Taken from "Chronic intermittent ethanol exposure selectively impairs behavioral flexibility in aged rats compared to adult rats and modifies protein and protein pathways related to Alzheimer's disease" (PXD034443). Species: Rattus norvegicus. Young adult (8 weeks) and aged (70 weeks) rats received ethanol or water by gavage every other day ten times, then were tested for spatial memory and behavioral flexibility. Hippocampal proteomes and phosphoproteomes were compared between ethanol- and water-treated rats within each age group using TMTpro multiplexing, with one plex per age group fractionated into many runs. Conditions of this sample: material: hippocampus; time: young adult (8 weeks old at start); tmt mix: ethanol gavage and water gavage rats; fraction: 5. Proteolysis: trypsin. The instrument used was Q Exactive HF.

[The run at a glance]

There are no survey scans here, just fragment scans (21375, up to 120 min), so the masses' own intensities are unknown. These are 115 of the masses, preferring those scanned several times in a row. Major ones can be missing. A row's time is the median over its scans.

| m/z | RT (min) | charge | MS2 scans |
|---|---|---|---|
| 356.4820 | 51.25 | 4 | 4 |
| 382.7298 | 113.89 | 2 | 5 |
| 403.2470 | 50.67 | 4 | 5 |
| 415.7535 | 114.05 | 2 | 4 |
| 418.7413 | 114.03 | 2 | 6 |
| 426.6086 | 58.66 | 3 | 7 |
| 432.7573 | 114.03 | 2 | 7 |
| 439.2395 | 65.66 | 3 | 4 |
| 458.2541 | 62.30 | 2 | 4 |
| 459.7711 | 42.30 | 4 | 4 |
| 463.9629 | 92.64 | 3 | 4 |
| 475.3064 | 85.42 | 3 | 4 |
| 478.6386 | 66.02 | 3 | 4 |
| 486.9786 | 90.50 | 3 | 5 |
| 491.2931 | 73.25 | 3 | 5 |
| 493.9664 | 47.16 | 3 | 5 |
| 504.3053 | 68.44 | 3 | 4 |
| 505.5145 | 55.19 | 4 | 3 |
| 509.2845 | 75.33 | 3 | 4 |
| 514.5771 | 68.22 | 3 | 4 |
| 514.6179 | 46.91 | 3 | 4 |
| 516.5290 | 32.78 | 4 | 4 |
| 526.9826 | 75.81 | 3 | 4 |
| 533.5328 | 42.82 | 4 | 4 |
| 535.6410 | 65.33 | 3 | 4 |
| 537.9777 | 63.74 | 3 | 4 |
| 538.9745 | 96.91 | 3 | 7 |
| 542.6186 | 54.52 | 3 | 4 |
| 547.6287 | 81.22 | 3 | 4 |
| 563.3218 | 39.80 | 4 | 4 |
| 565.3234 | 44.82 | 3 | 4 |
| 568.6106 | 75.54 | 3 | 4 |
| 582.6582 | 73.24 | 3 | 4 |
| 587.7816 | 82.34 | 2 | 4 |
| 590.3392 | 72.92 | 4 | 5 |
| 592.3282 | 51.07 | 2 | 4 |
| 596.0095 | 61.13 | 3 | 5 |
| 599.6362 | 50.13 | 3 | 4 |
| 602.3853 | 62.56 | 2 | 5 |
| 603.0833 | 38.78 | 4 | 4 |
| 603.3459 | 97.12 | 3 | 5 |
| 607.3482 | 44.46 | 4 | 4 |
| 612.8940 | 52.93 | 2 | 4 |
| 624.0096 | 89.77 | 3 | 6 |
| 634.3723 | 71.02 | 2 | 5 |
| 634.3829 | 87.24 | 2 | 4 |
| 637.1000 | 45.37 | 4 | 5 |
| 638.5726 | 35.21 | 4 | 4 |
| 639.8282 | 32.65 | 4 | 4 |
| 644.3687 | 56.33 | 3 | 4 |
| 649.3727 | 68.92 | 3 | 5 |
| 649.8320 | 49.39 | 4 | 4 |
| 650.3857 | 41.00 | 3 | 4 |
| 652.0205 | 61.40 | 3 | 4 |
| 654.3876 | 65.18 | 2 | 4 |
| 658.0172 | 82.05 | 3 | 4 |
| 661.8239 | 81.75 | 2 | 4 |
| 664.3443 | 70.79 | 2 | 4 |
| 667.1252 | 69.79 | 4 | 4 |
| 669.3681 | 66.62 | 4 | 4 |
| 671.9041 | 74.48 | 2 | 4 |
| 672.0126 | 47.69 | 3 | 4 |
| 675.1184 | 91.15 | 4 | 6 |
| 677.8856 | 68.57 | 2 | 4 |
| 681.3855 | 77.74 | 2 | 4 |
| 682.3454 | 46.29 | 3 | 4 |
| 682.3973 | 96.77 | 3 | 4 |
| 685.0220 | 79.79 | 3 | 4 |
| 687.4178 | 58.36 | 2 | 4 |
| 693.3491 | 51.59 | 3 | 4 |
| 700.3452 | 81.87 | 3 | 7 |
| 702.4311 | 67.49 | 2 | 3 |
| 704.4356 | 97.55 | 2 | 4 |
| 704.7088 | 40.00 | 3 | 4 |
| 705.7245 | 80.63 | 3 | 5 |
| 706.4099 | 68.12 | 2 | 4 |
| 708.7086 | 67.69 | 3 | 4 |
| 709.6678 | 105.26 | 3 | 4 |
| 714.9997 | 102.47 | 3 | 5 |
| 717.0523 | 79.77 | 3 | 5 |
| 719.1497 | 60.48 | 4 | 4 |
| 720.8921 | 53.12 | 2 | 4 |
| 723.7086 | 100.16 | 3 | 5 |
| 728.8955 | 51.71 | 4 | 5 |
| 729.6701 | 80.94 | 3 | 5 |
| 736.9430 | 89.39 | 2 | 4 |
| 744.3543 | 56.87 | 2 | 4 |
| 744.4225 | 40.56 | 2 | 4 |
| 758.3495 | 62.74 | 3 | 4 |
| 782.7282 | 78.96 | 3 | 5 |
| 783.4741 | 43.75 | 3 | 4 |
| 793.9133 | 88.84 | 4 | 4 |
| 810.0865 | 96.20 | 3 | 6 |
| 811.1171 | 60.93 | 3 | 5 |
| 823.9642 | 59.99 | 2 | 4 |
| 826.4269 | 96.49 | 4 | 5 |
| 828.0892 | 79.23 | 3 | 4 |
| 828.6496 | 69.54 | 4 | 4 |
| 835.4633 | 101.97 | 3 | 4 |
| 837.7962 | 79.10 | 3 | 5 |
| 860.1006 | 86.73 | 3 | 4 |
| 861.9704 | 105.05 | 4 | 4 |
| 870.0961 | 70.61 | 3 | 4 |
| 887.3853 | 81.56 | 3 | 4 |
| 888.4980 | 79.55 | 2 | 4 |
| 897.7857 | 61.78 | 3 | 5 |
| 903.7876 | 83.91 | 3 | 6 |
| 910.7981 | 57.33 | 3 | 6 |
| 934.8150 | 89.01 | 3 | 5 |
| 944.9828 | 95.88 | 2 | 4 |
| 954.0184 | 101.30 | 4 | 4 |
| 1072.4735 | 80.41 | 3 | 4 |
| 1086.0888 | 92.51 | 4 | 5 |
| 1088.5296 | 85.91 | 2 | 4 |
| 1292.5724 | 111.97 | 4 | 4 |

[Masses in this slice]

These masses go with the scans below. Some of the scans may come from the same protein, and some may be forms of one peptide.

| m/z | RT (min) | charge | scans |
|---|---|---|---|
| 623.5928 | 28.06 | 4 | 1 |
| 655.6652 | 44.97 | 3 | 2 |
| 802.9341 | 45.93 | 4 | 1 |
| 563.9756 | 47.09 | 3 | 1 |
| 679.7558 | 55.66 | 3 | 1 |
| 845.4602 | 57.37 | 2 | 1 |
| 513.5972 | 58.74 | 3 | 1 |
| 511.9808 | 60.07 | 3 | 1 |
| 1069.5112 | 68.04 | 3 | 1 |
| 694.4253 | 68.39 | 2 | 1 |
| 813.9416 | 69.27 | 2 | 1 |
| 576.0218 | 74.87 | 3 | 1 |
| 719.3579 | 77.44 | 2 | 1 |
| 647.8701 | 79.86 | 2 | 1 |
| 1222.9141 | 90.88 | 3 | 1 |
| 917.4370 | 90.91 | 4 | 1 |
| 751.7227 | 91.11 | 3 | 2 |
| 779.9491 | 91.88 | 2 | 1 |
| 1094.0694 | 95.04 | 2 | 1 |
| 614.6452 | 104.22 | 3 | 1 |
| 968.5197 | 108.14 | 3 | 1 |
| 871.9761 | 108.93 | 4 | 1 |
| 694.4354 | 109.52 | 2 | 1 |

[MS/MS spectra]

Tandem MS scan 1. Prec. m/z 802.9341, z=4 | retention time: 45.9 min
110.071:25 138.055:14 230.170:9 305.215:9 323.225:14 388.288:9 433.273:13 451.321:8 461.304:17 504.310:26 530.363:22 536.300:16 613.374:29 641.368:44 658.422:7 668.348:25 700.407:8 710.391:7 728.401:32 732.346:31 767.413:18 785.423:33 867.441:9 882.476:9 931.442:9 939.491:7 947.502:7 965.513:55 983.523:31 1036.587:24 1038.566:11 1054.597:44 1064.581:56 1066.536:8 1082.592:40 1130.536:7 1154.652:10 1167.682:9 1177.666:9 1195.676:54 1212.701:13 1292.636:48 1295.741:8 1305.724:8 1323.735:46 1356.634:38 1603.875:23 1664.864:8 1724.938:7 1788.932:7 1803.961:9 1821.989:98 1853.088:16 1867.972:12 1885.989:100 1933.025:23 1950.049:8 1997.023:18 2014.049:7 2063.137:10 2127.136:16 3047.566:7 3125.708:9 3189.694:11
Fragment annotation: 110.071 = Imm-H, 305.215 = whole tag, 433.273 = b1+, 504.310 = b2+, 530.363 = internal PK(+304.21), 613.374 = a3+, 641.368 = b3+, 658.422 = internal QPK(+304.21), 668.348 = y6-CH4SO+, 700.407 = a4+, 710.391 = b4-H2O+, 728.401 = b4+, 732.346 = y6+, 767.413 = b5-H2O+, 785.423 = b5+, 867.441 = y8-CH4SO+, 882.476 = b6+, 931.442 = y8+, 965.513 = b7-H2O+, 983.523 = b7+, 1054.597 = a8+, 1064.581 = b8-H2O+, 1066.536 = y10-CH4SO+, 1082.592 = b8+, 1130.536 = y10+, 1167.682 = a9+, 1177.666 = b9-H2O+, 1195.676 = b9+, 1292.636 = y12-CH4SO+, 1295.741 = a10+, 1305.724 = b10-H2O+, 1323.735 = b10+, 1356.634 = y12+, 1724.938 = y13-CH4SO+, 1788.932 = y13+, 1821.989 = y14-CH4SO+, 1853.088 = b12+, 1867.972 = y14-H2O+, 1885.989 = y14+, 1950.049 = y15-CH4SO+, 1997.023 = y15-NH3+, 2014.049 = y15+, 2063.137 = y16-CH4SO+, 2127.136 = y16+
Best hit: (+304.21)-QAHSGPTVLQPK(+304.21)PEAQAQPQM(+15.99)QGR 99%
From: Protein bassoon (Bsn, O88778)

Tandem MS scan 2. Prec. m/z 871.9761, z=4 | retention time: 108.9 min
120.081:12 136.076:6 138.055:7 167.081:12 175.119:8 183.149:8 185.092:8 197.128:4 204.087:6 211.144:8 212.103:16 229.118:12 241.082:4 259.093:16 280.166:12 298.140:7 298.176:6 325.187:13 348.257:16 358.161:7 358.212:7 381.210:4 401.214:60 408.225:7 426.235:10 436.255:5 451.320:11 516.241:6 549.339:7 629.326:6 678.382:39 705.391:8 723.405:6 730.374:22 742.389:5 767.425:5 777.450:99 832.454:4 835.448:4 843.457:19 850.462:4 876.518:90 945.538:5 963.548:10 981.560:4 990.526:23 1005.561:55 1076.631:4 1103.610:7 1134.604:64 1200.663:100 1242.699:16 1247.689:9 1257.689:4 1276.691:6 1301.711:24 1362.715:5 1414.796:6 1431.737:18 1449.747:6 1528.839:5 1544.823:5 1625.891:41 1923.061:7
Fragment annotation: 120.081 = Imm-F, 167.081 = internal PS-H2O, 175.119 = y1+, 183.149 = internal IP-CO, 185.092 = internal PS, 211.144 = internal IP, 212.103 = internal PN, 229.118 = internal EV, 241.082 = internal EE-H2O, 259.093 = internal EE, 280.166 = internal SIP-H2O, 298.176 = internal SIP, 325.187 = internal LPN, 358.161 = internal VEE, 358.212 = internal PLF, 401.214 = y3+, 426.235 = internal PNLT, 436.255 = b1+, 516.241 = y4+, 549.339 = b2+, 629.326 = y5+, 678.382 = b3+, 730.374 = y6+, 777.450 = b4+, 843.457 = y7+, 876.518 = b5+, 990.526 = y8+, 1005.561 = b6+, 1103.610 = y9+, 1134.604 = b7+, 1200.663 = y10+, 1247.689 = b8+, 1301.711 = y11+, 1362.715 = b9+, 1414.796 = y12+, 1431.737 = b10-H2O+, 1449.747 = b10+, 1528.839 = y13+, 1544.823 = b11-H2O+, 1625.891 = y14+, 1923.061 = y17+
Best hit: (+304.21)-MIEVVEEIDSIPSLPNLTPLFITIDPER 99%
From: Similar to SCO cytochrome oxidase deficient homolog 1 (Yeast) (Predicted) (Sco1, A6HFH6)

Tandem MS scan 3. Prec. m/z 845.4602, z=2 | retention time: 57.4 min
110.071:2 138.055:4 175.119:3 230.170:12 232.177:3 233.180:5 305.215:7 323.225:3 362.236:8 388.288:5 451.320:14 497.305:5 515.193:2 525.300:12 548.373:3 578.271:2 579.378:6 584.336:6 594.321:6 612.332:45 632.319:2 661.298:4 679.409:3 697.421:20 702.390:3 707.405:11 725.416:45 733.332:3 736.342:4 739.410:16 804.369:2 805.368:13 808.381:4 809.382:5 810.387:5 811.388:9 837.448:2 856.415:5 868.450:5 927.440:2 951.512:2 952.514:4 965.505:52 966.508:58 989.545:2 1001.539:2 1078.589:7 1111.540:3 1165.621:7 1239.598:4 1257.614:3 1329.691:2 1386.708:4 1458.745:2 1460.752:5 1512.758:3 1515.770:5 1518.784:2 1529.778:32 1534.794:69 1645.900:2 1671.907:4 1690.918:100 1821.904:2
Fragment annotation: 305.215 = whole tag, 362.236 = b1+, 451.320 = y1+, 497.305 = a2+, 515.193 = internal PEC(+57.02)Q, 525.300 = b2+, 579.378 = y2+, 584.336 = a3+, 594.321 = b3-H2O+, 612.332 = b3+, 697.421 = a4+, 707.405 = b4-H2O+, 725.416 = b4+, 739.410 = y3+, 868.450 = y4+, 951.512 = b6+, 965.505 = y5+, 966.508 = y5+ 13C, 1078.589 = y6+, 1111.540 = b7+, 1165.621 = y7+, 1239.598 = b8+
Best hit: (+304.21)-GYSIPEC(+57.02)QK(+304.21) 99%
From: Citrate synthase, mitochondrial (Cs, Q8VHF5)

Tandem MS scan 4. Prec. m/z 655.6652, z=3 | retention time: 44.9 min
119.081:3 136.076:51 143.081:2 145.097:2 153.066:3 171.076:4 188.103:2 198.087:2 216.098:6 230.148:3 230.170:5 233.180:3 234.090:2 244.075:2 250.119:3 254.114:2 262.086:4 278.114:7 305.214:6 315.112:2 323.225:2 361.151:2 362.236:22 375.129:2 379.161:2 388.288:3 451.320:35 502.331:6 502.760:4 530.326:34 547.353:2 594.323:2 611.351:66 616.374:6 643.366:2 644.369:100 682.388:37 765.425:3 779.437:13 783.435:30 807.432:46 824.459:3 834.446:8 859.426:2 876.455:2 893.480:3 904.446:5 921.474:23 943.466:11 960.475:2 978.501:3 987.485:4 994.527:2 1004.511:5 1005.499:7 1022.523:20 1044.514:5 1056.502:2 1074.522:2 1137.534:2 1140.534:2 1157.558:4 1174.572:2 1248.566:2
Fragment annotation: 136.076 = Imm-Y, 188.103 = internal NT-CO, 198.087 = internal NT-H2O, 216.098 = internal NT, 234.090 = internal TC(+57.02)-CO, 244.075 = internal TC(+57.02)-H2O, 250.119 = internal NY-CO, 262.086 = internal TC(+57.02), 278.114 = internal NY, 305.214 = whole tag, 361.151 = internal YNT-H2O, 362.236 = b1+, 379.161 = internal YNT, 451.320 = y1+, 502.331 = a3+, 530.326 = b3+, 594.323 = y2-NH3+, 611.351 = y2+, 616.374 = a4+, 644.369 = b4+, 682.388 = y3+, 765.425 = y4-H2O+, 779.437 = a5+, 783.435 = y4+, 807.432 = b5+, 893.480 = a6+, 904.446 = b6-NH3+, 921.474 = b6+, 943.466 = y5+, 994.527 = a7+, 1004.511 = b7-H2O+, 1005.499 = b7-NH3+, 1022.523 = b7+, 1044.514 = y6+
Best hit: (+304.21)-GPANYNTC(+57.02)TAC(+57.02)K(+304.21) 99%
From: Protein bassoon (Bsn, O88778)

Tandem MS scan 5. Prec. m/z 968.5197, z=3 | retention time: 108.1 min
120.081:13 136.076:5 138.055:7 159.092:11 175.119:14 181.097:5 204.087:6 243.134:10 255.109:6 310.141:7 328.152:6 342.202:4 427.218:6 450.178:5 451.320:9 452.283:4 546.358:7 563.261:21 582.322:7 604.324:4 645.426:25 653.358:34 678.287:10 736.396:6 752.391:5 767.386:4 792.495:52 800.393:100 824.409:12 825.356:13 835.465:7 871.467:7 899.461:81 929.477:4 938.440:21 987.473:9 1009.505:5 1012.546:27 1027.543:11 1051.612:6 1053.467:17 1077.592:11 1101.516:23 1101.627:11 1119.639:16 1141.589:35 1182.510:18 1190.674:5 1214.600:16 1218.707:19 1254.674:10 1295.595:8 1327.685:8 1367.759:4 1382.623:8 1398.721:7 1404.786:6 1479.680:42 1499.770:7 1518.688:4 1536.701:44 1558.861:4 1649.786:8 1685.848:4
Fragment annotation: 120.081 = Imm-F, 136.076 = Imm-Y, 159.092 = Imm-W, 175.119 = y1+, 310.141 = internal PTE-H2O, 328.152 = internal PTE, 427.218 = internal PTEV, 546.358 = b3+, 604.324 = y5+, 645.426 = b4+, 767.386 = y6+, 792.495 = b5+, 824.409 = y7+, 987.473 = y8+, 1101.516 = y9+, 1101.627 = b8-H2O+, 1119.639 = b8+, 1214.600 = y10+, 1218.707 = b9+, 1327.685 = y11+, 1398.721 = y12+, 1404.786 = b10+, 1499.770 = y13+, 1558.861 = b12-H2O+, 1685.848 = y14+
Best hit: (+304.21)-AGLVFPTEVWTALLNYGYVGC(+57.02)IR 99%
From: Neurexin-1 (Nrxn1, Q63372)

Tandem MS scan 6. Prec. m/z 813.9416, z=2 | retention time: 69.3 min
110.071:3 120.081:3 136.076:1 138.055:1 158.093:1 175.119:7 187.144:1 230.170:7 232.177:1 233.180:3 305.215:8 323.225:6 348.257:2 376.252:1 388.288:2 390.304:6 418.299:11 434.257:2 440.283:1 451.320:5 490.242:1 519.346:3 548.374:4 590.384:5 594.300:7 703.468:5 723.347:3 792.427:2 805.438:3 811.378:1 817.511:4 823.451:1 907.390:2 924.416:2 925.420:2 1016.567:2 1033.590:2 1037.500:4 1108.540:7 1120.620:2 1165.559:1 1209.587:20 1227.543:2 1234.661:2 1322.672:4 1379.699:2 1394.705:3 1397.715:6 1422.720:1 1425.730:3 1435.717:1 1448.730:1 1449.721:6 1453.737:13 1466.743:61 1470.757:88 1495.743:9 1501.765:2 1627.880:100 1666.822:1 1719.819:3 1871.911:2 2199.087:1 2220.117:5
Fragment annotation: 120.081 = Imm-F, 158.093 = y1-NH3+, 175.119 = y1+, 305.215 = whole tag, 390.304 = a1+, 418.299 = b1+, 490.242 = y4-NH3+, 519.346 = b2+, 590.384 = b3+, 594.300 = y5+, 703.468 = b4+, 723.347 = y6+, 817.511 = b5+, 907.390 = y8-NH3+, 924.416 = y8+, 1016.567 = b7-NH3+, 1033.590 = b7+, 1037.500 = y9+, 1108.540 = y10+, 1120.620 = b8+, 1209.587 = y11+, 1234.661 = b9+
Best hit: (+304.21)-ITALNSESNFAR 99%
From: Citrate synthase, mitochondrial (Cs, Q8VHF5)

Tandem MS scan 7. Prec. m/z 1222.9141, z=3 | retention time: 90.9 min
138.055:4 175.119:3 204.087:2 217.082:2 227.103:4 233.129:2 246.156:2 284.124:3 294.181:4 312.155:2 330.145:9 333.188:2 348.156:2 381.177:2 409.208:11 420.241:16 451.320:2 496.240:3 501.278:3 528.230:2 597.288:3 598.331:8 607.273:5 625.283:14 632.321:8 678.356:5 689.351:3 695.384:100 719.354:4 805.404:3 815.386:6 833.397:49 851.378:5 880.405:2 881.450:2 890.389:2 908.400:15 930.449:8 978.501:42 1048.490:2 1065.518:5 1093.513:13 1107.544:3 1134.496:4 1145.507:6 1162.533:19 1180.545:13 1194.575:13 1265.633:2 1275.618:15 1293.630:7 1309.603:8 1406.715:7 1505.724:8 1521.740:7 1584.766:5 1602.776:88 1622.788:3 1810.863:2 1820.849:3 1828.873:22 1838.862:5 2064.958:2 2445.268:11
Fragment annotation: 175.119 = y1+, 217.082 = internal DT, 227.103 = internal EP, 246.156 = y2+, 284.124 = internal EPG, 294.181 = internal PPV, 312.155 = internal PVD, 330.145 = internal PYS-H2O, 333.188 = y3+, 348.156 = internal PYS, 381.177 = internal PGEP, 409.208 = internal PPVD, 420.241 = b1+, 496.240 = internal PPVDS, 501.278 = y5+, 528.230 = internal PVDSE, 598.331 = y6+, 625.283 = internal PPVDSE, 632.321 = b3+, 678.356 = y7-NH3+, 689.351 = internal PYSLLD, 695.384 = y7+, 719.354 = b4+, 805.404 = a5+, 815.386 = b5-H2O+, 833.397 = b5+, 881.450 = y9+, 930.449 = b6+, 978.501 = y10+, 1065.518 = a7+, 1093.513 = b7+, 1107.544 = y11+, 1162.533 = b8-H2O+, 1180.545 = b8+, 1194.575 = y12+, 1265.633 = a9+, 1275.618 = b9-H2O+, 1293.630 = b9+, 1309.603 = y13+, 1406.715 = b10+, 1505.724 = y15+, 1521.740 = b11+, 1584.766 = y16-H2O+, 1602.776 = y16+, 1622.788 = b12+, 1810.863 = y18-H2O+, 1820.849 = b14-H2O+, 1828.873 = y18+, 1838.862 = b14+, 2064.958 = b16+
Best hit: (+304.21)-DPDSNPYSLLDTSEPEPPVDSEPGEPPPASAR 99%
From: FMR1 autosomal homolog 2 (Fxr2, A0A8J8YNR6)

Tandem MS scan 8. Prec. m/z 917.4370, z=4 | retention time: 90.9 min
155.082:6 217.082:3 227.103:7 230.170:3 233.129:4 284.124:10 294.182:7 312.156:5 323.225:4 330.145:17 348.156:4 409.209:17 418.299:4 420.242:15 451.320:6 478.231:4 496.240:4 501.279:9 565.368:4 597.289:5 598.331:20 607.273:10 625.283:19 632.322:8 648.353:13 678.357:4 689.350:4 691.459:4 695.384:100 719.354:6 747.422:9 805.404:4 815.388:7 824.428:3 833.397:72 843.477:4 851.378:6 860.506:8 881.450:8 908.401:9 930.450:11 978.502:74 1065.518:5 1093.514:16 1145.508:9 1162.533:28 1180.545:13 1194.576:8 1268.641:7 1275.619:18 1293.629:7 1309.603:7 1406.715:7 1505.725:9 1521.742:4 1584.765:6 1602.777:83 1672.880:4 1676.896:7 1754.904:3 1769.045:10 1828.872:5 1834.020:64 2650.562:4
Same neutral mass as scan 7, in a different charge state and at about the same time. The peaks in common include scan 7's y7+, y9+, y10+, y12+, y13+, y15+, y16+ and y18+.
Fragment annotation: 155.082 = internal PG, 217.082 = internal DT, 227.103 = internal EP, 284.124 = internal EPG, 294.182 = internal PPV, 312.156 = internal PVD, 330.145 = internal PYS-H2O, 348.156 = internal PYS, 409.209 = internal PPVD, 420.242 = b1+, 478.231 = internal PGEPP, 496.240 = internal PPVDS, 501.279 = y5+, 598.331 = y6+, 625.283 = internal PPVDSE, 632.322 = b3+, 678.357 = y7-NH3+, 689.350 = internal PYSLLD, 695.384 = y7+, 719.354 = b4+, 805.404 = a5+, 815.388 = b5-H2O+, 824.428 = y8+, 833.397 = b5+, 881.450 = y9+, 930.450 = b6+, 978.502 = y10+, 1065.518 = a7+, 1093.514 = b7+, 1162.533 = b8-H2O+, 1180.545 = b8+, 1194.576 = y12+, 1275.619 = b9-H2O+, 1293.629 = b9+, 1309.603 = y13+, 1406.715 = b10+, 1505.725 = y15+, 1521.742 = b11+, 1584.765 = y16-H2O+, 1602.777 = y16+, 1828.872 = y18+
Best hit: (+304.21)-DPDSNPYSLLDTSEPEPPVDSEPGEPPPASAR 99%
From: FMR1 autosomal homolog 2 (Fxr2, A0A8J8YNR6)

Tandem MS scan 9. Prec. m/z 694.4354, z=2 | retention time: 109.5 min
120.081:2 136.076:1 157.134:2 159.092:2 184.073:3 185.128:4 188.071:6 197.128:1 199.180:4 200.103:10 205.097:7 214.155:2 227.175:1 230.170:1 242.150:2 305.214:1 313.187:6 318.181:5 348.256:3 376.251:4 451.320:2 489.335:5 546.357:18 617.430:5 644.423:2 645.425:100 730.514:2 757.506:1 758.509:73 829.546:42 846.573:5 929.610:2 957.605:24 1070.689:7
Fragment annotation: 157.134 = internal LA-CO, 159.092 = Imm-W, 185.128 = internal LA, 199.180 = internal LI-CO, 200.103 = internal AQ, 205.097 = y1+, 214.155 = internal QL-CO, 227.175 = internal LI, 242.150 = internal QL, 305.214 = whole tag, 313.187 = internal LAQ, 318.181 = y2+, 348.256 = a1+, 376.251 = b1+, 489.335 = b2+, 546.357 = b3+, 617.430 = a4+, 645.425 = b4+, 730.514 = a5+, 758.509 = b5+, 829.546 = b6+, 929.610 = a7+, 957.605 = b7+, 1070.689 = b8+
Best hit: (+304.21)-ALGVLAQLIW 99%
From: Citrate synthase, mitochondrial (Cs, Q8VHF5)

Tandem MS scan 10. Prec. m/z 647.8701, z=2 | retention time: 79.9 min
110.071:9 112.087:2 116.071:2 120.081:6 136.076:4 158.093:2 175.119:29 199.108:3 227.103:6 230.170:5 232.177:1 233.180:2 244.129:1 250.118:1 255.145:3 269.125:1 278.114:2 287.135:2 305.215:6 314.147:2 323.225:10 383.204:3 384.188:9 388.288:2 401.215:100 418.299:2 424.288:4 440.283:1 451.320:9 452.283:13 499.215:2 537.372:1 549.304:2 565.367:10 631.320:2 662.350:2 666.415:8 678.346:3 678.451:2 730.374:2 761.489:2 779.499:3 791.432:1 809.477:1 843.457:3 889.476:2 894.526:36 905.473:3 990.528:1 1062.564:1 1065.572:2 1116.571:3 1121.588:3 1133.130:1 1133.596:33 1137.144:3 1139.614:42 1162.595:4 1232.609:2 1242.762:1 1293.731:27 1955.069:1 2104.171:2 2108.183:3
Relative to scan 2, the neutral mass is about 2190.15 Da lighter. The peaks in common include scan 2's y1+, y3+, y6+ and y7+.
Fragment annotation: 112.087 = Imm-R-NH3, 120.081 = Imm-F, 158.093 = y1-NH3+, 175.119 = y1+, 199.108 = internal PE-CO, 227.103 = internal PE, 287.135 = y2-NH3+, 305.215 = whole tag, 383.204 = y3-H2O+, 384.188 = y3-NH3+, 401.215 = y3+, 424.288 = a1+, 452.283 = b1+, 499.215 = y4-NH3+, 537.372 = a2+, 565.367 = b2+, 666.415 = b3+, 730.374 = y6+, 761.489 = b4-H2O+, 779.499 = b4+, 843.457 = y7+, 894.526 = b5+
Best hit: (+304.21)-FITIDPER 99%
From: Similar to SCO cytochrome oxidase deficient homolog 1 (Yeast) (Predicted) (Sco1, A6HFH6)

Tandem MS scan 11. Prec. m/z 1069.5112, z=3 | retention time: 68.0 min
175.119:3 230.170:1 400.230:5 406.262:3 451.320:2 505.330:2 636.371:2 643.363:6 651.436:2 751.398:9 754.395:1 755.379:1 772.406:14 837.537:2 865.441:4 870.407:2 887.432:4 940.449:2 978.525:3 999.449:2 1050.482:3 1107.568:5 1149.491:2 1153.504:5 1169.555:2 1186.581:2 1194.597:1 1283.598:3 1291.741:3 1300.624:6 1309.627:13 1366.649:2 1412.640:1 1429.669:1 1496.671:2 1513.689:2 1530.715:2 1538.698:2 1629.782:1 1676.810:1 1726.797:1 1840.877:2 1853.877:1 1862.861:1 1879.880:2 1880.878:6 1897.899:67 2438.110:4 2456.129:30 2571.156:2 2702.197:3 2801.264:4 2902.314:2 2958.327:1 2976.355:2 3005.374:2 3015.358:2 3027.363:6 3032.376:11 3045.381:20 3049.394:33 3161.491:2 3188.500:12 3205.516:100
Fragment annotation: 175.119 = y1+, 400.230 = y3+, 406.262 = b1+, 505.330 = b2+, 636.371 = b3+, 643.363 = y5+, 751.398 = b4+, 754.395 = y6-H2O+, 755.379 = y6-NH3+, 772.406 = y6+, 865.441 = b6+, 870.407 = y7-NH3+, 887.432 = y7+, 940.449 = y17-H2O++, 978.525 = b7+, 999.449 = y8-NH3+, 1050.482 = y19++, 1107.568 = b8+, 1169.555 = y10-NH3+, 1186.581 = y10+, 1194.597 = b9+, 1283.598 = y11-NH3+, 1300.624 = y11+, 1309.627 = b10+, 1366.649 = b11+, 1412.640 = y12-NH3+, 1429.669 = y12+, 1513.689 = y13-NH3+, 1530.715 = y13+, 1629.782 = y14+, 1676.810 = b14+, 1726.797 = y15-NH3+, 1840.877 = y16+, 1879.880 = y17-H2O+, 1880.878 = y17-NH3+, 1897.899 = y17+, 2438.110 = y23-H2O+, 2456.129 = y23+, 2571.156 = y24+, 2702.197 = y25+, 2801.264 = y26+, 3015.358 = b26-NH3+
Best hit: (+304.21)-TVMDGGLESDGPNVTENGLEDESRPQR 99%
From: FMR1 autosomal homolog 2 (Fxr2, A0A8J8YNR6)

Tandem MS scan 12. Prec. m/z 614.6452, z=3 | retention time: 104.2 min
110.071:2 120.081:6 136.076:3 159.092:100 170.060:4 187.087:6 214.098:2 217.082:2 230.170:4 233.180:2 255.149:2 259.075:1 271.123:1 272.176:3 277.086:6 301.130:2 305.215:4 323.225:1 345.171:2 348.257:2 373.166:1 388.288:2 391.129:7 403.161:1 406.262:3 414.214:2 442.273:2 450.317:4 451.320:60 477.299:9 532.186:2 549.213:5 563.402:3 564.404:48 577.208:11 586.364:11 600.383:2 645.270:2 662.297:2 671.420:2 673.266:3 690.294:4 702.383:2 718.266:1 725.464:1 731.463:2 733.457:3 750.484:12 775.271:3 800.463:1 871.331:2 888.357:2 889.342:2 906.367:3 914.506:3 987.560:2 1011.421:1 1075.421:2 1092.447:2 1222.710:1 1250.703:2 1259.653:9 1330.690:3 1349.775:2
Fragment annotation: 159.092 = Imm-W, 217.082 = internal SE, 259.075 = b2-H2O+, 277.086 = b2+, 301.130 = internal NW, 305.215 = whole tag, 345.171 = internal WW-CO, 373.166 = internal WW, 391.129 = b3+, 403.161 = internal SEW, 414.214 = internal NWL, 451.320 = y1+, 549.213 = a4+, 564.404 = y2+, 577.208 = b4+, 662.297 = a5+, 673.266 = b5-NH3+, 690.294 = b5+, 733.457 = y3-NH3+, 750.484 = y3+, 888.357 = b7-H2O+, 889.342 = b7-NH3+, 906.367 = b7+, 1075.421 = b8-NH3+, 1092.447 = b8+
Best hit: M(+15.99)ENWLSEWWLK(+304.21) 99%
From: Carnitine O-acetyltransferase (Crat, Q704S8)

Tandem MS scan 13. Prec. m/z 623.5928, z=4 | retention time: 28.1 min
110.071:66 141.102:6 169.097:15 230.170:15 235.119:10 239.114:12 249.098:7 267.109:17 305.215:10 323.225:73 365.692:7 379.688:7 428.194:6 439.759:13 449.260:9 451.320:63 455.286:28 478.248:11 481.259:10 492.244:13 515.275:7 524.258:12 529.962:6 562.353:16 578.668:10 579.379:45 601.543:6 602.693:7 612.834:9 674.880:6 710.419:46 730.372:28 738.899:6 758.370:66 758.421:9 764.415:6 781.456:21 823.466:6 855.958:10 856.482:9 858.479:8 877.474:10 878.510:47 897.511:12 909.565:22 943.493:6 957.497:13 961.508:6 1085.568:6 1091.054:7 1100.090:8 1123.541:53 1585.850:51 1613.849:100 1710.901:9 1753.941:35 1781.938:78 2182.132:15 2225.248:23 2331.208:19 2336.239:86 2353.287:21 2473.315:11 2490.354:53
Fragment annotation: 110.071 = Imm-H, 305.215 = whole tag, 428.194 = internal PAMQ, 439.759 = y5++, 451.320 = y1+, 562.353 = y2-NH3+, 579.379 = y2+, 710.419 = y3+, 781.456 = y4+, 855.958 = b13++, 878.510 = y5+, 1585.850 = a12+, 1613.849 = b12+, 1710.901 = b13+, 1753.941 = a14+, 1781.938 = b14+
Best hit: (+304.21)-HETRPHPQASPAPAMQK(+304.21) 90%
From: Protein bassoon (Bsn, O88778)

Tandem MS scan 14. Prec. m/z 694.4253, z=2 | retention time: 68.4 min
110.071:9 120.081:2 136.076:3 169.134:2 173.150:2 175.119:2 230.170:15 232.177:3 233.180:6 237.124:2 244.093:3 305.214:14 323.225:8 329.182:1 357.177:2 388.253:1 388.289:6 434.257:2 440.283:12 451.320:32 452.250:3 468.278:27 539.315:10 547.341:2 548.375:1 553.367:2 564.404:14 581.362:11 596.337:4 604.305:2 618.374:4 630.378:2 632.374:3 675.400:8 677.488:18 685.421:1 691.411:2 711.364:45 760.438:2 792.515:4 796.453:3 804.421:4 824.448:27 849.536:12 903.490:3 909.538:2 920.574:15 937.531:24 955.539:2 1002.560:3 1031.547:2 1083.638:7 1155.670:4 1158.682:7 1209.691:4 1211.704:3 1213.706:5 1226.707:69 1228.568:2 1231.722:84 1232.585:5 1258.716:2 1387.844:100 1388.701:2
Fragment annotation: 136.076 = Imm-Y, 244.093 = internal AGD, 305.214 = whole tag, 357.177 = internal AGDI, 440.283 = a1+, 451.320 = y1+, 468.278 = b1+, 539.315 = b2+, 564.404 = y2+, 596.337 = b3+, 677.488 = y3+, 685.421 = precursor-H2O++, 711.364 = b4+, 792.515 = y4+, 796.453 = a5+, 824.448 = b5+, 849.536 = y5+, 909.538 = a6+, 920.574 = y6+, 937.531 = b6+, 1387.844 = precursor+
Best hit: (+304.21)-YAGDIIK(+304.21) 99%
From: Probable ATP-dependent RNA helicase DDX46 (Ddx46, Q62780)

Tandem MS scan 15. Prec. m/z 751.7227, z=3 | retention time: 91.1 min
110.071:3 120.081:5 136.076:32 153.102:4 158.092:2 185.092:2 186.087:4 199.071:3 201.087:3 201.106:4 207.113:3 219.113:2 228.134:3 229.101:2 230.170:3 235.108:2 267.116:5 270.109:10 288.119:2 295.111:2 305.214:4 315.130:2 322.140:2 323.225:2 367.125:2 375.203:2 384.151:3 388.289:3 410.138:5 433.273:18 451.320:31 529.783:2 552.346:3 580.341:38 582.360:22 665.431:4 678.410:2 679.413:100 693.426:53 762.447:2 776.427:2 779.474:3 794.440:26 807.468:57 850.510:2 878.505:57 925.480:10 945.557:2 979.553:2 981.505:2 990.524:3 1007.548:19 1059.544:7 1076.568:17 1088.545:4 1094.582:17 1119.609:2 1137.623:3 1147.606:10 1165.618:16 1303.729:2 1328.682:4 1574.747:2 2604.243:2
Fragment annotation: 120.081 = Imm-F, 136.076 = Imm-Y, 158.092 = internal NA-CO, 186.087 = internal NA, 201.087 = internal AE, 201.106 = internal PM-CO, 207.113 = internal AY-CO, 228.134 = internal LN, 229.101 = internal PM, 235.108 = internal AY, 267.116 = internal YM-CO, 270.109 = internal AES-H2O, 288.119 = internal AES, 295.111 = internal YM, 305.214 = whole tag, 315.130 = internal NAE, 322.140 = internal SAY, 375.203 = internal FLN, 410.138 = internal YMD, 433.273 = b1+, 451.320 = y1+, 552.346 = a2+, 580.341 = b2+, 582.360 = y2+, 665.431 = a3+, 679.413 = y3+, 693.426 = b3+, 776.427 = y4-H2O+, 779.474 = a4+, 794.440 = y4+, 807.468 = b4+, 850.510 = a5+, 878.505 = b5+, 925.480 = y5+, 979.553 = a6+, 990.524 = b6-NH3+, 1007.548 = b6+, 1076.568 = b7-H2O+, 1088.545 = y6+, 1094.582 = b7+, 1137.623 = a8+, 1147.606 = b8-H2O+, 1165.618 = b8+, 1328.682 = b9+, 1574.747 = b11+
Best hit: (+304.21)-QFLNAESAYMDPMK(+304.21) 99%
From: Protein bassoon (Bsn, O88778)

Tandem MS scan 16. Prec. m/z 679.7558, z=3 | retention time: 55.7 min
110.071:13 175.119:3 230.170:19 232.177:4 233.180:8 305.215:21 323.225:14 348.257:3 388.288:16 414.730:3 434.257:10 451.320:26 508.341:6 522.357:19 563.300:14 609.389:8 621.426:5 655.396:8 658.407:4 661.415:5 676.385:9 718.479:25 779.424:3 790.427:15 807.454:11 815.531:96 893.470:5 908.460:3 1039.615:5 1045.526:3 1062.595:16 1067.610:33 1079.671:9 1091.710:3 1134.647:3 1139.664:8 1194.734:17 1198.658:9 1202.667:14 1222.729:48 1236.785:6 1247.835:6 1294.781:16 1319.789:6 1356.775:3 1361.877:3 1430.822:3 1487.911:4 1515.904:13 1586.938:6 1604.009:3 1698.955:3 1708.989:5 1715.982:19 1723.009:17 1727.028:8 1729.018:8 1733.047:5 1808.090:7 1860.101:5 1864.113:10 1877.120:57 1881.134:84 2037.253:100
Fragment annotation: 305.215 = whole tag, 434.257 = b1+, 451.320 = y1+, 522.357 = y2+, 563.300 = b2+, 621.426 = y3+, 676.385 = b3+, 718.479 = y4+, 790.427 = b4+, 815.531 = y5+, 1194.734 = a5+, 1222.729 = b5+, 1247.835 = y6+, 1319.789 = b6+, 1361.877 = y7+, 1487.911 = a8+, 1515.904 = b8+, 1586.938 = b9+, 1604.009 = y9+, 2037.253 = precursor+
Best hit: (+304.21)-EEINK(+304.21)PPVAK(+304.21) 99%
From: KIAA0319 like (Kiaa0319l, A0A8I6APE1)

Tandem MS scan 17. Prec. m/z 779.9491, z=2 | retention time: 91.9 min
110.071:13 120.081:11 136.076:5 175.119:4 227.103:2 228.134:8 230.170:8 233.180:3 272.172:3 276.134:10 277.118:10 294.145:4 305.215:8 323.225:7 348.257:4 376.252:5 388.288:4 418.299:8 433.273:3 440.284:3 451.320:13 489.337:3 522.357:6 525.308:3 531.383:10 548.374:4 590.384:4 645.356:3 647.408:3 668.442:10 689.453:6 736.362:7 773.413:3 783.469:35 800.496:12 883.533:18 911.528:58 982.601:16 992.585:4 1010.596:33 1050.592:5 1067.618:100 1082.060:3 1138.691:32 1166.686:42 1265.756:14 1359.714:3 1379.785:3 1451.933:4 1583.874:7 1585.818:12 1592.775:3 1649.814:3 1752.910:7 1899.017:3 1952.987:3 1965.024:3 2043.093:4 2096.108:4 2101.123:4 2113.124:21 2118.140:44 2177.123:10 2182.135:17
Fragment annotation: 110.071 = Imm-H, 120.081 = Imm-F, 228.134 = internal QV, 276.134 = y2-H2O+, 277.118 = y2-NH3+, 294.145 = y2+, 305.215 = whole tag, 418.299 = b1+, 525.308 = b7-H2O++, 531.383 = b2+, 668.442 = b3+, 783.469 = b4+, 883.533 = a5+, 911.528 = b5+, 982.601 = a6+, 992.585 = b6-H2O+, 1010.596 = b6+, 1050.592 = b7-NH3+, 1067.618 = b7+, 1138.691 = a8+, 1166.686 = b8+, 1265.756 = b9+
Best hit: (+304.21)-LLHDQVGVVQF 99%
From: Coatomer subunit alpha (Copa, G3V6T1)

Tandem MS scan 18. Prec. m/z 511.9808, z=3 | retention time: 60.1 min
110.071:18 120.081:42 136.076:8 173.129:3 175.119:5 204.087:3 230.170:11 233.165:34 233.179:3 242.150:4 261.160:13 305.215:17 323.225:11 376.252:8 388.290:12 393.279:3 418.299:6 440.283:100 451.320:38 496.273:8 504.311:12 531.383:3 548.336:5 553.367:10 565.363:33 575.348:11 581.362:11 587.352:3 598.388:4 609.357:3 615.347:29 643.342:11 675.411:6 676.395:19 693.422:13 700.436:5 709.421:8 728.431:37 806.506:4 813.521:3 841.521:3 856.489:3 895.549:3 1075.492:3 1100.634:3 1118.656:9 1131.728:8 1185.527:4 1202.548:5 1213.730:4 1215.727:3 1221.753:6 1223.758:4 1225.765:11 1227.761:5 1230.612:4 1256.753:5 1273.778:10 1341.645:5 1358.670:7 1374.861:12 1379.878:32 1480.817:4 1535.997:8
Fragment annotation: 120.081 = Imm-F, 136.076 = Imm-Y, 305.215 = whole tag, 418.299 = b1+, 451.320 = y1+, 548.336 = y2-NH3+, 565.363 = b2+, 675.411 = y3-H2O+, 676.395 = y3-NH3+, 693.422 = y3+, 700.436 = a3+, 728.431 = b3+, 806.506 = y4+, 813.521 = a4+, 841.521 = b4+
Best hit: (+304.21)-IFYLQNK(+304.21) 95%
From: Urea transporter 1 (Slc14a1, P97689)

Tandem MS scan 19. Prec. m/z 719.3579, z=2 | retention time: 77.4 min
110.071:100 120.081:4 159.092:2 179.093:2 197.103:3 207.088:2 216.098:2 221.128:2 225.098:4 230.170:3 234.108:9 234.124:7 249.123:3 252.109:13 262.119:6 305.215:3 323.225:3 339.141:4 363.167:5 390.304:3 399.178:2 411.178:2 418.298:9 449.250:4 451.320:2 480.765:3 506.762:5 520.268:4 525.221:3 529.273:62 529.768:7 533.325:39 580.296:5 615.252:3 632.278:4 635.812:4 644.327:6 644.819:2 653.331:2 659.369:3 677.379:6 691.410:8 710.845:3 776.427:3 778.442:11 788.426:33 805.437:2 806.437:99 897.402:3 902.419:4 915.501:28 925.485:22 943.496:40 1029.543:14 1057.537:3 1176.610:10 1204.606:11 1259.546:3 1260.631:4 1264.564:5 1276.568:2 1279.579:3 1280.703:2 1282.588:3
Fragment annotation: 110.071 = Imm-H, 120.081 = Imm-F, 159.092 = Imm-W, 197.103 = internal SH-CO, 207.088 = internal SH-H2O, 216.098 = y2-H2O+, 221.128 = internal FT-CO, 225.098 = internal SH, 234.108 = y2+, 234.124 = internal NF-CO, 249.123 = internal FT, 252.109 = internal HN, 262.119 = internal NF, 305.215 = whole tag, 339.141 = internal SHN, 363.167 = y3-H2O+, 390.304 = a1+, 399.178 = internal HNF, 411.178 = internal WSH, 418.298 = b1+, 520.268 = b6-H2O++, 525.221 = internal WSHN, 529.273 = b6++, 533.325 = b2+, 615.252 = y5-NH3+, 632.278 = y5+, 644.327 = b8-H2O++, 644.819 = b8-NH3++, 653.331 = b8++, 691.410 = a3+, 710.845 = precursor-NH3++, 778.442 = a4+, 788.426 = b4-H2O+, 806.437 = b4+, 915.501 = a5+, 925.485 = b5-H2O+, 943.496 = b5+, 1029.543 = a6+, 1057.537 = b6+, 1176.610 = a7+, 1204.606 = b7+
Best hit: (+304.21)-LDWSHNFTN 99%
From: Citrate synthase, mitochondrial (Cs, Q8VHF5)

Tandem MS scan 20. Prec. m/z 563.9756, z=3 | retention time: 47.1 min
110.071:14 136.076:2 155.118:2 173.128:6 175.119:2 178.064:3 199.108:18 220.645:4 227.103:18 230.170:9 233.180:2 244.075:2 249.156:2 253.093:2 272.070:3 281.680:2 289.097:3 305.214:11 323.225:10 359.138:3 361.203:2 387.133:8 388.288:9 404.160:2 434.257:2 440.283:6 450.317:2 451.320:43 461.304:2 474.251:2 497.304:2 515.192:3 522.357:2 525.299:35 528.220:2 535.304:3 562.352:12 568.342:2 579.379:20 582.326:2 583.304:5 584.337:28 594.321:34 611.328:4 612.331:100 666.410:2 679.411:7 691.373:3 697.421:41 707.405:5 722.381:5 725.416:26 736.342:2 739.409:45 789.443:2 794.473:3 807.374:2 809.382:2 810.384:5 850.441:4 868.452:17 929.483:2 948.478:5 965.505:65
Same neutral mass as scan 3, in a different charge state, but 10 min earlier. Shared peaks include scan 3's b2+, b3+, b4+, y1+, y2+, y3+, y4+ and y5+.
Fragment annotation: 136.076 = Imm-Y, 199.108 = internal PE-CO, 227.103 = internal PE, 281.680 = y2-NH3++, 289.097 = internal C(+57.02)Q, 305.214 = whole tag, 387.133 = internal PEC(+57.02), 451.320 = y1+, 474.251 = y5-H2O++, 497.304 = a2+, 515.192 = internal PEC(+57.02)Q, 525.299 = b2+, 562.352 = y2-NH3+, 579.379 = y2+, 584.337 = a3+, 594.321 = b3-H2O+, 612.331 = b3+, 697.421 = a4+, 707.405 = b4-H2O+, 722.381 = y3-NH3+, 725.416 = b4+, 739.409 = y3+, 850.441 = y4-H2O+, 868.452 = y4+, 948.478 = y5-NH3+, 965.505 = y5+
Best hit: (+304.21)-GYSIPEC(+57.02)QK(+304.21) 99%
From: Citrate synthase, mitochondrial (Cs, Q8VHF5)

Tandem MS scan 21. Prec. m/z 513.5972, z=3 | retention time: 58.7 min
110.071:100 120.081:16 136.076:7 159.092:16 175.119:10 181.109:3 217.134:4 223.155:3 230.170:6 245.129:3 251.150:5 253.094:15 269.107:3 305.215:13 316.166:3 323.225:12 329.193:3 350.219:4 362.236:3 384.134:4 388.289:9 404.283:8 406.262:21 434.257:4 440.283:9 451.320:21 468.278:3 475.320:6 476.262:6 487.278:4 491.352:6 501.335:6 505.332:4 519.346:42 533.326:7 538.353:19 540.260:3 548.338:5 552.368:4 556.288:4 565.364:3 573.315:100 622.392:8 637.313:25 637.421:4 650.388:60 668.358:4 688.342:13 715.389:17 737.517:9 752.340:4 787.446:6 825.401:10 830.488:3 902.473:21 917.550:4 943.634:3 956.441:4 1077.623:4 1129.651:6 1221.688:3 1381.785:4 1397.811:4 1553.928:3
Fragment annotation: 110.071 = Imm-H, 120.081 = Imm-F, 175.119 = y1+, 217.134 = internal PF-CO, 245.129 = internal PF, 253.094 = internal HD, 269.107 = internal MH, 305.215 = whole tag, 316.166 = internal PFA, 329.193 = y3-CH4SO+, 384.134 = internal MHD, 406.262 = b1+, 476.262 = y4-CH4SO+, 491.352 = a2+, 501.335 = b2-H2O+, 519.346 = b2+, 540.260 = y4+, 573.315 = y5-CH4SO+, 622.392 = a3+, 637.313 = y5+, 650.388 = b3+, 688.342 = y6-CH4SO+, 752.340 = y6+, 787.446 = b4+, 825.401 = y7-CH4SO+, 902.473 = b5+, 956.441 = y8-CH4SO+
Best hit: (+304.21)-TIMHDPFAM(+15.99)R 99%
From: Phosphoenolpyruvate carboxykinase [GTP], mitochondrial (Pck2, F1LQJ7)

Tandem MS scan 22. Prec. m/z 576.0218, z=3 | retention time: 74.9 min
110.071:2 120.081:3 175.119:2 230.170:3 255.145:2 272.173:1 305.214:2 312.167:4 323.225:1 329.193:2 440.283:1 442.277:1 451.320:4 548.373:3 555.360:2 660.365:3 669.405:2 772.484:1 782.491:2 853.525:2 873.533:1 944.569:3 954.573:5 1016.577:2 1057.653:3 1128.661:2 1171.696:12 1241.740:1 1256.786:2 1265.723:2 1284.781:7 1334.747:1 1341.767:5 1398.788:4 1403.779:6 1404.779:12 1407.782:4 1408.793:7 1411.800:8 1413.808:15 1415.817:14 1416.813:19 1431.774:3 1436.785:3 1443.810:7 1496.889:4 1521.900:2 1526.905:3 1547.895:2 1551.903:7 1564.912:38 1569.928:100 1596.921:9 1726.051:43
Fragment annotation: no assignments
Best hit: none found

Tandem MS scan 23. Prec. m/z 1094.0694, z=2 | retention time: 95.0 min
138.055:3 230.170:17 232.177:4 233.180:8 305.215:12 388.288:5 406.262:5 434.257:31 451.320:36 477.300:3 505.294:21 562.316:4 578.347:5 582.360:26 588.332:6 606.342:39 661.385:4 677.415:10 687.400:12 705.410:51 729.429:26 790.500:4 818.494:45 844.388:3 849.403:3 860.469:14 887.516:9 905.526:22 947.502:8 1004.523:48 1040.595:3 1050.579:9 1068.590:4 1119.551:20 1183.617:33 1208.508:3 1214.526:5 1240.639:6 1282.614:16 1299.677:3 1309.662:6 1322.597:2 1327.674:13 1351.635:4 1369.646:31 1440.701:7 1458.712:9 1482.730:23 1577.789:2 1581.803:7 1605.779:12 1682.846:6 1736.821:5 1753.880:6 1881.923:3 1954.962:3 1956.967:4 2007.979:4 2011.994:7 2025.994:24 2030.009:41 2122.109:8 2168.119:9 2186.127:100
Fragment annotation: 305.215 = whole tag, 406.262 = a1+, 434.257 = b1+, 451.320 = y1+, 477.300 = a2+, 505.294 = b2+, 578.347 = a3+, 582.360 = y2+, 588.332 = b3-H2O+, 606.342 = b3+, 677.415 = a4+, 687.400 = b4-H2O+, 705.410 = b4+, 729.429 = y3+, 790.500 = a5+, 818.494 = b5+, 860.469 = y4+, 887.516 = b6-H2O+, 905.526 = b6+, 947.502 = y5+, 1004.523 = y6+, 1040.595 = a7+, 1050.579 = b7-H2O+, 1068.590 = b7+, 1119.551 = y7+, 1183.617 = b8+, 1240.639 = b9+, 1282.614 = y8+, 1299.677 = a10+, 1309.662 = b10-H2O+, 1327.674 = b10+, 1351.635 = y9-H2O+, 1369.646 = y9+, 1440.701 = b11-H2O+, 1458.712 = b11+, 1482.730 = y10+, 1577.789 = a12+, 1581.803 = y11+, 1605.779 = b12+, 1682.846 = y12+, 1736.821 = b13+, 1753.880 = y13+
Best hit: (+304.21)-EATVLSYDGSMFMK(+304.21) 99%
From: Neurexin-1 (Nrxn1, Q63372)

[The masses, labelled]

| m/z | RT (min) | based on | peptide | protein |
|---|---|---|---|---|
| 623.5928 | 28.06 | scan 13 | (+304.21)-HETRPHPQASPAPAMQK(+304.21) | Bsn |
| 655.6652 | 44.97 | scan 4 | (+304.21)-GPANYNTC(+57.02)TAC(+57.02)K(+304.21) | Bsn |
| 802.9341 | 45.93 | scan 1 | (+304.21)-QAHSGPTVLQPK(+304.21)PEAQAQPQM(+15.99)QGR | Bsn |
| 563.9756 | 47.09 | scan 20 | (+304.21)-GYSIPEC(+57.02)QK(+304.21) | Cs |
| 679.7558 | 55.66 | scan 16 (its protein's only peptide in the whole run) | (+304.21)-EEINK(+304.21)PPVAK(+304.21) | KIAA0319 like (A0A8I6APE1) (rests on one peptide) |
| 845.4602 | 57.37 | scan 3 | (+304.21)-GYSIPEC(+57.02)QK(+304.21) | Cs |
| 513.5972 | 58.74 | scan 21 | (+304.21)-TIMHDPFAM(+15.99)R | Pck2 |
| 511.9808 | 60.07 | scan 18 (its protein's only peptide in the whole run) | (+304.21)-IFYLQNK(+304.21) | Slc14a1 (rests on one peptide) |
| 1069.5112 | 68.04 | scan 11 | (+304.21)-TVMDGGLESDGPNVTENGLEDESRPQR | Fxr2 |
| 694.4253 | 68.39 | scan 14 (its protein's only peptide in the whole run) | (+304.21)-YAGDIIK(+304.21) | Ddx46 (rests on one peptide) |
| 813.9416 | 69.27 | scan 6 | (+304.21)-ITALNSESNFAR | Cs |
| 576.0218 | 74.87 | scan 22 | not assigned | - |
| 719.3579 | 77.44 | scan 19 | (+304.21)-LDWSHNFTN | Cs |
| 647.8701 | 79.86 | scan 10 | (+304.21)-FITIDPER | Sco1 |
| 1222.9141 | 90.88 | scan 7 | (+304.21)-DPDSNPYSLLDTSEPEPPVDSEPGEPPPASAR | Fxr2 |
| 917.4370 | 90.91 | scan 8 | (+304.21)-DPDSNPYSLLDTSEPEPPVDSEPGEPPPASAR | Fxr2 |
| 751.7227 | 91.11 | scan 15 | (+304.21)-QFLNAESAYMDPMK(+304.21) | Bsn |
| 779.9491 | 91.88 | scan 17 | (+304.21)-LLHDQVGVVQF | Copa |
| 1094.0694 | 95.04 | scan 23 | (+304.21)-EATVLSYDGSMFMK(+304.21) | Nrxn1 |
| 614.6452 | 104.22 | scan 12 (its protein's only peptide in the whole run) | M(+15.99)ENWLSEWWLK(+304.21) | Crat (rests on one peptide) |
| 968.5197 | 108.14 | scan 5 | (+304.21)-AGLVFPTEVWTALLNYGYVGC(+57.02)IR | Nrxn1 |
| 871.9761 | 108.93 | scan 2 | (+304.21)-MIEVVEEIDSIPSLPNLTPLFITIDPER | Sco1 |
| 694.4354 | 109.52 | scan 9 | (+304.21)-ALGVLAQLIW | Cs |

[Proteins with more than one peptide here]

- Scans 1, 4, 13 and 15: 4 peptides of Protein bassoon (Bsn, O88778). These scans cover residues 475-486, 1285-1298, 3672-3688 and 3722-3745 of its 3938 residues.
- Scans 2 and 10: 2 peptides of Similar to SCO cytochrome oxidase deficient homolog 1 (Yeast) (Predicted) (Sco1, A6HFH6). These scans cover residues 163-190 of its 284 residues.
- Scans 3, 6, 9, 19 and 20: 4 peptides of Citrate synthase, mitochondrial (Cs, Q8VHF5). These scans cover residues 95-103, 172-183, 234-242 and 429-438 of its 466 residues.
- Scans 5 and 23: 2 peptides of Neurexin-1 (Nrxn1, Q63372). These scans cover residues 646-668 and 738-751 of its 1530 residues.
- Scans 7, 8 and 11: 2 peptides of FMR1 autosomal homolog 2 (Fxr2, A0A8J8YNR6). These scans cover residues 589-620 and 634-660 of its 749 residues.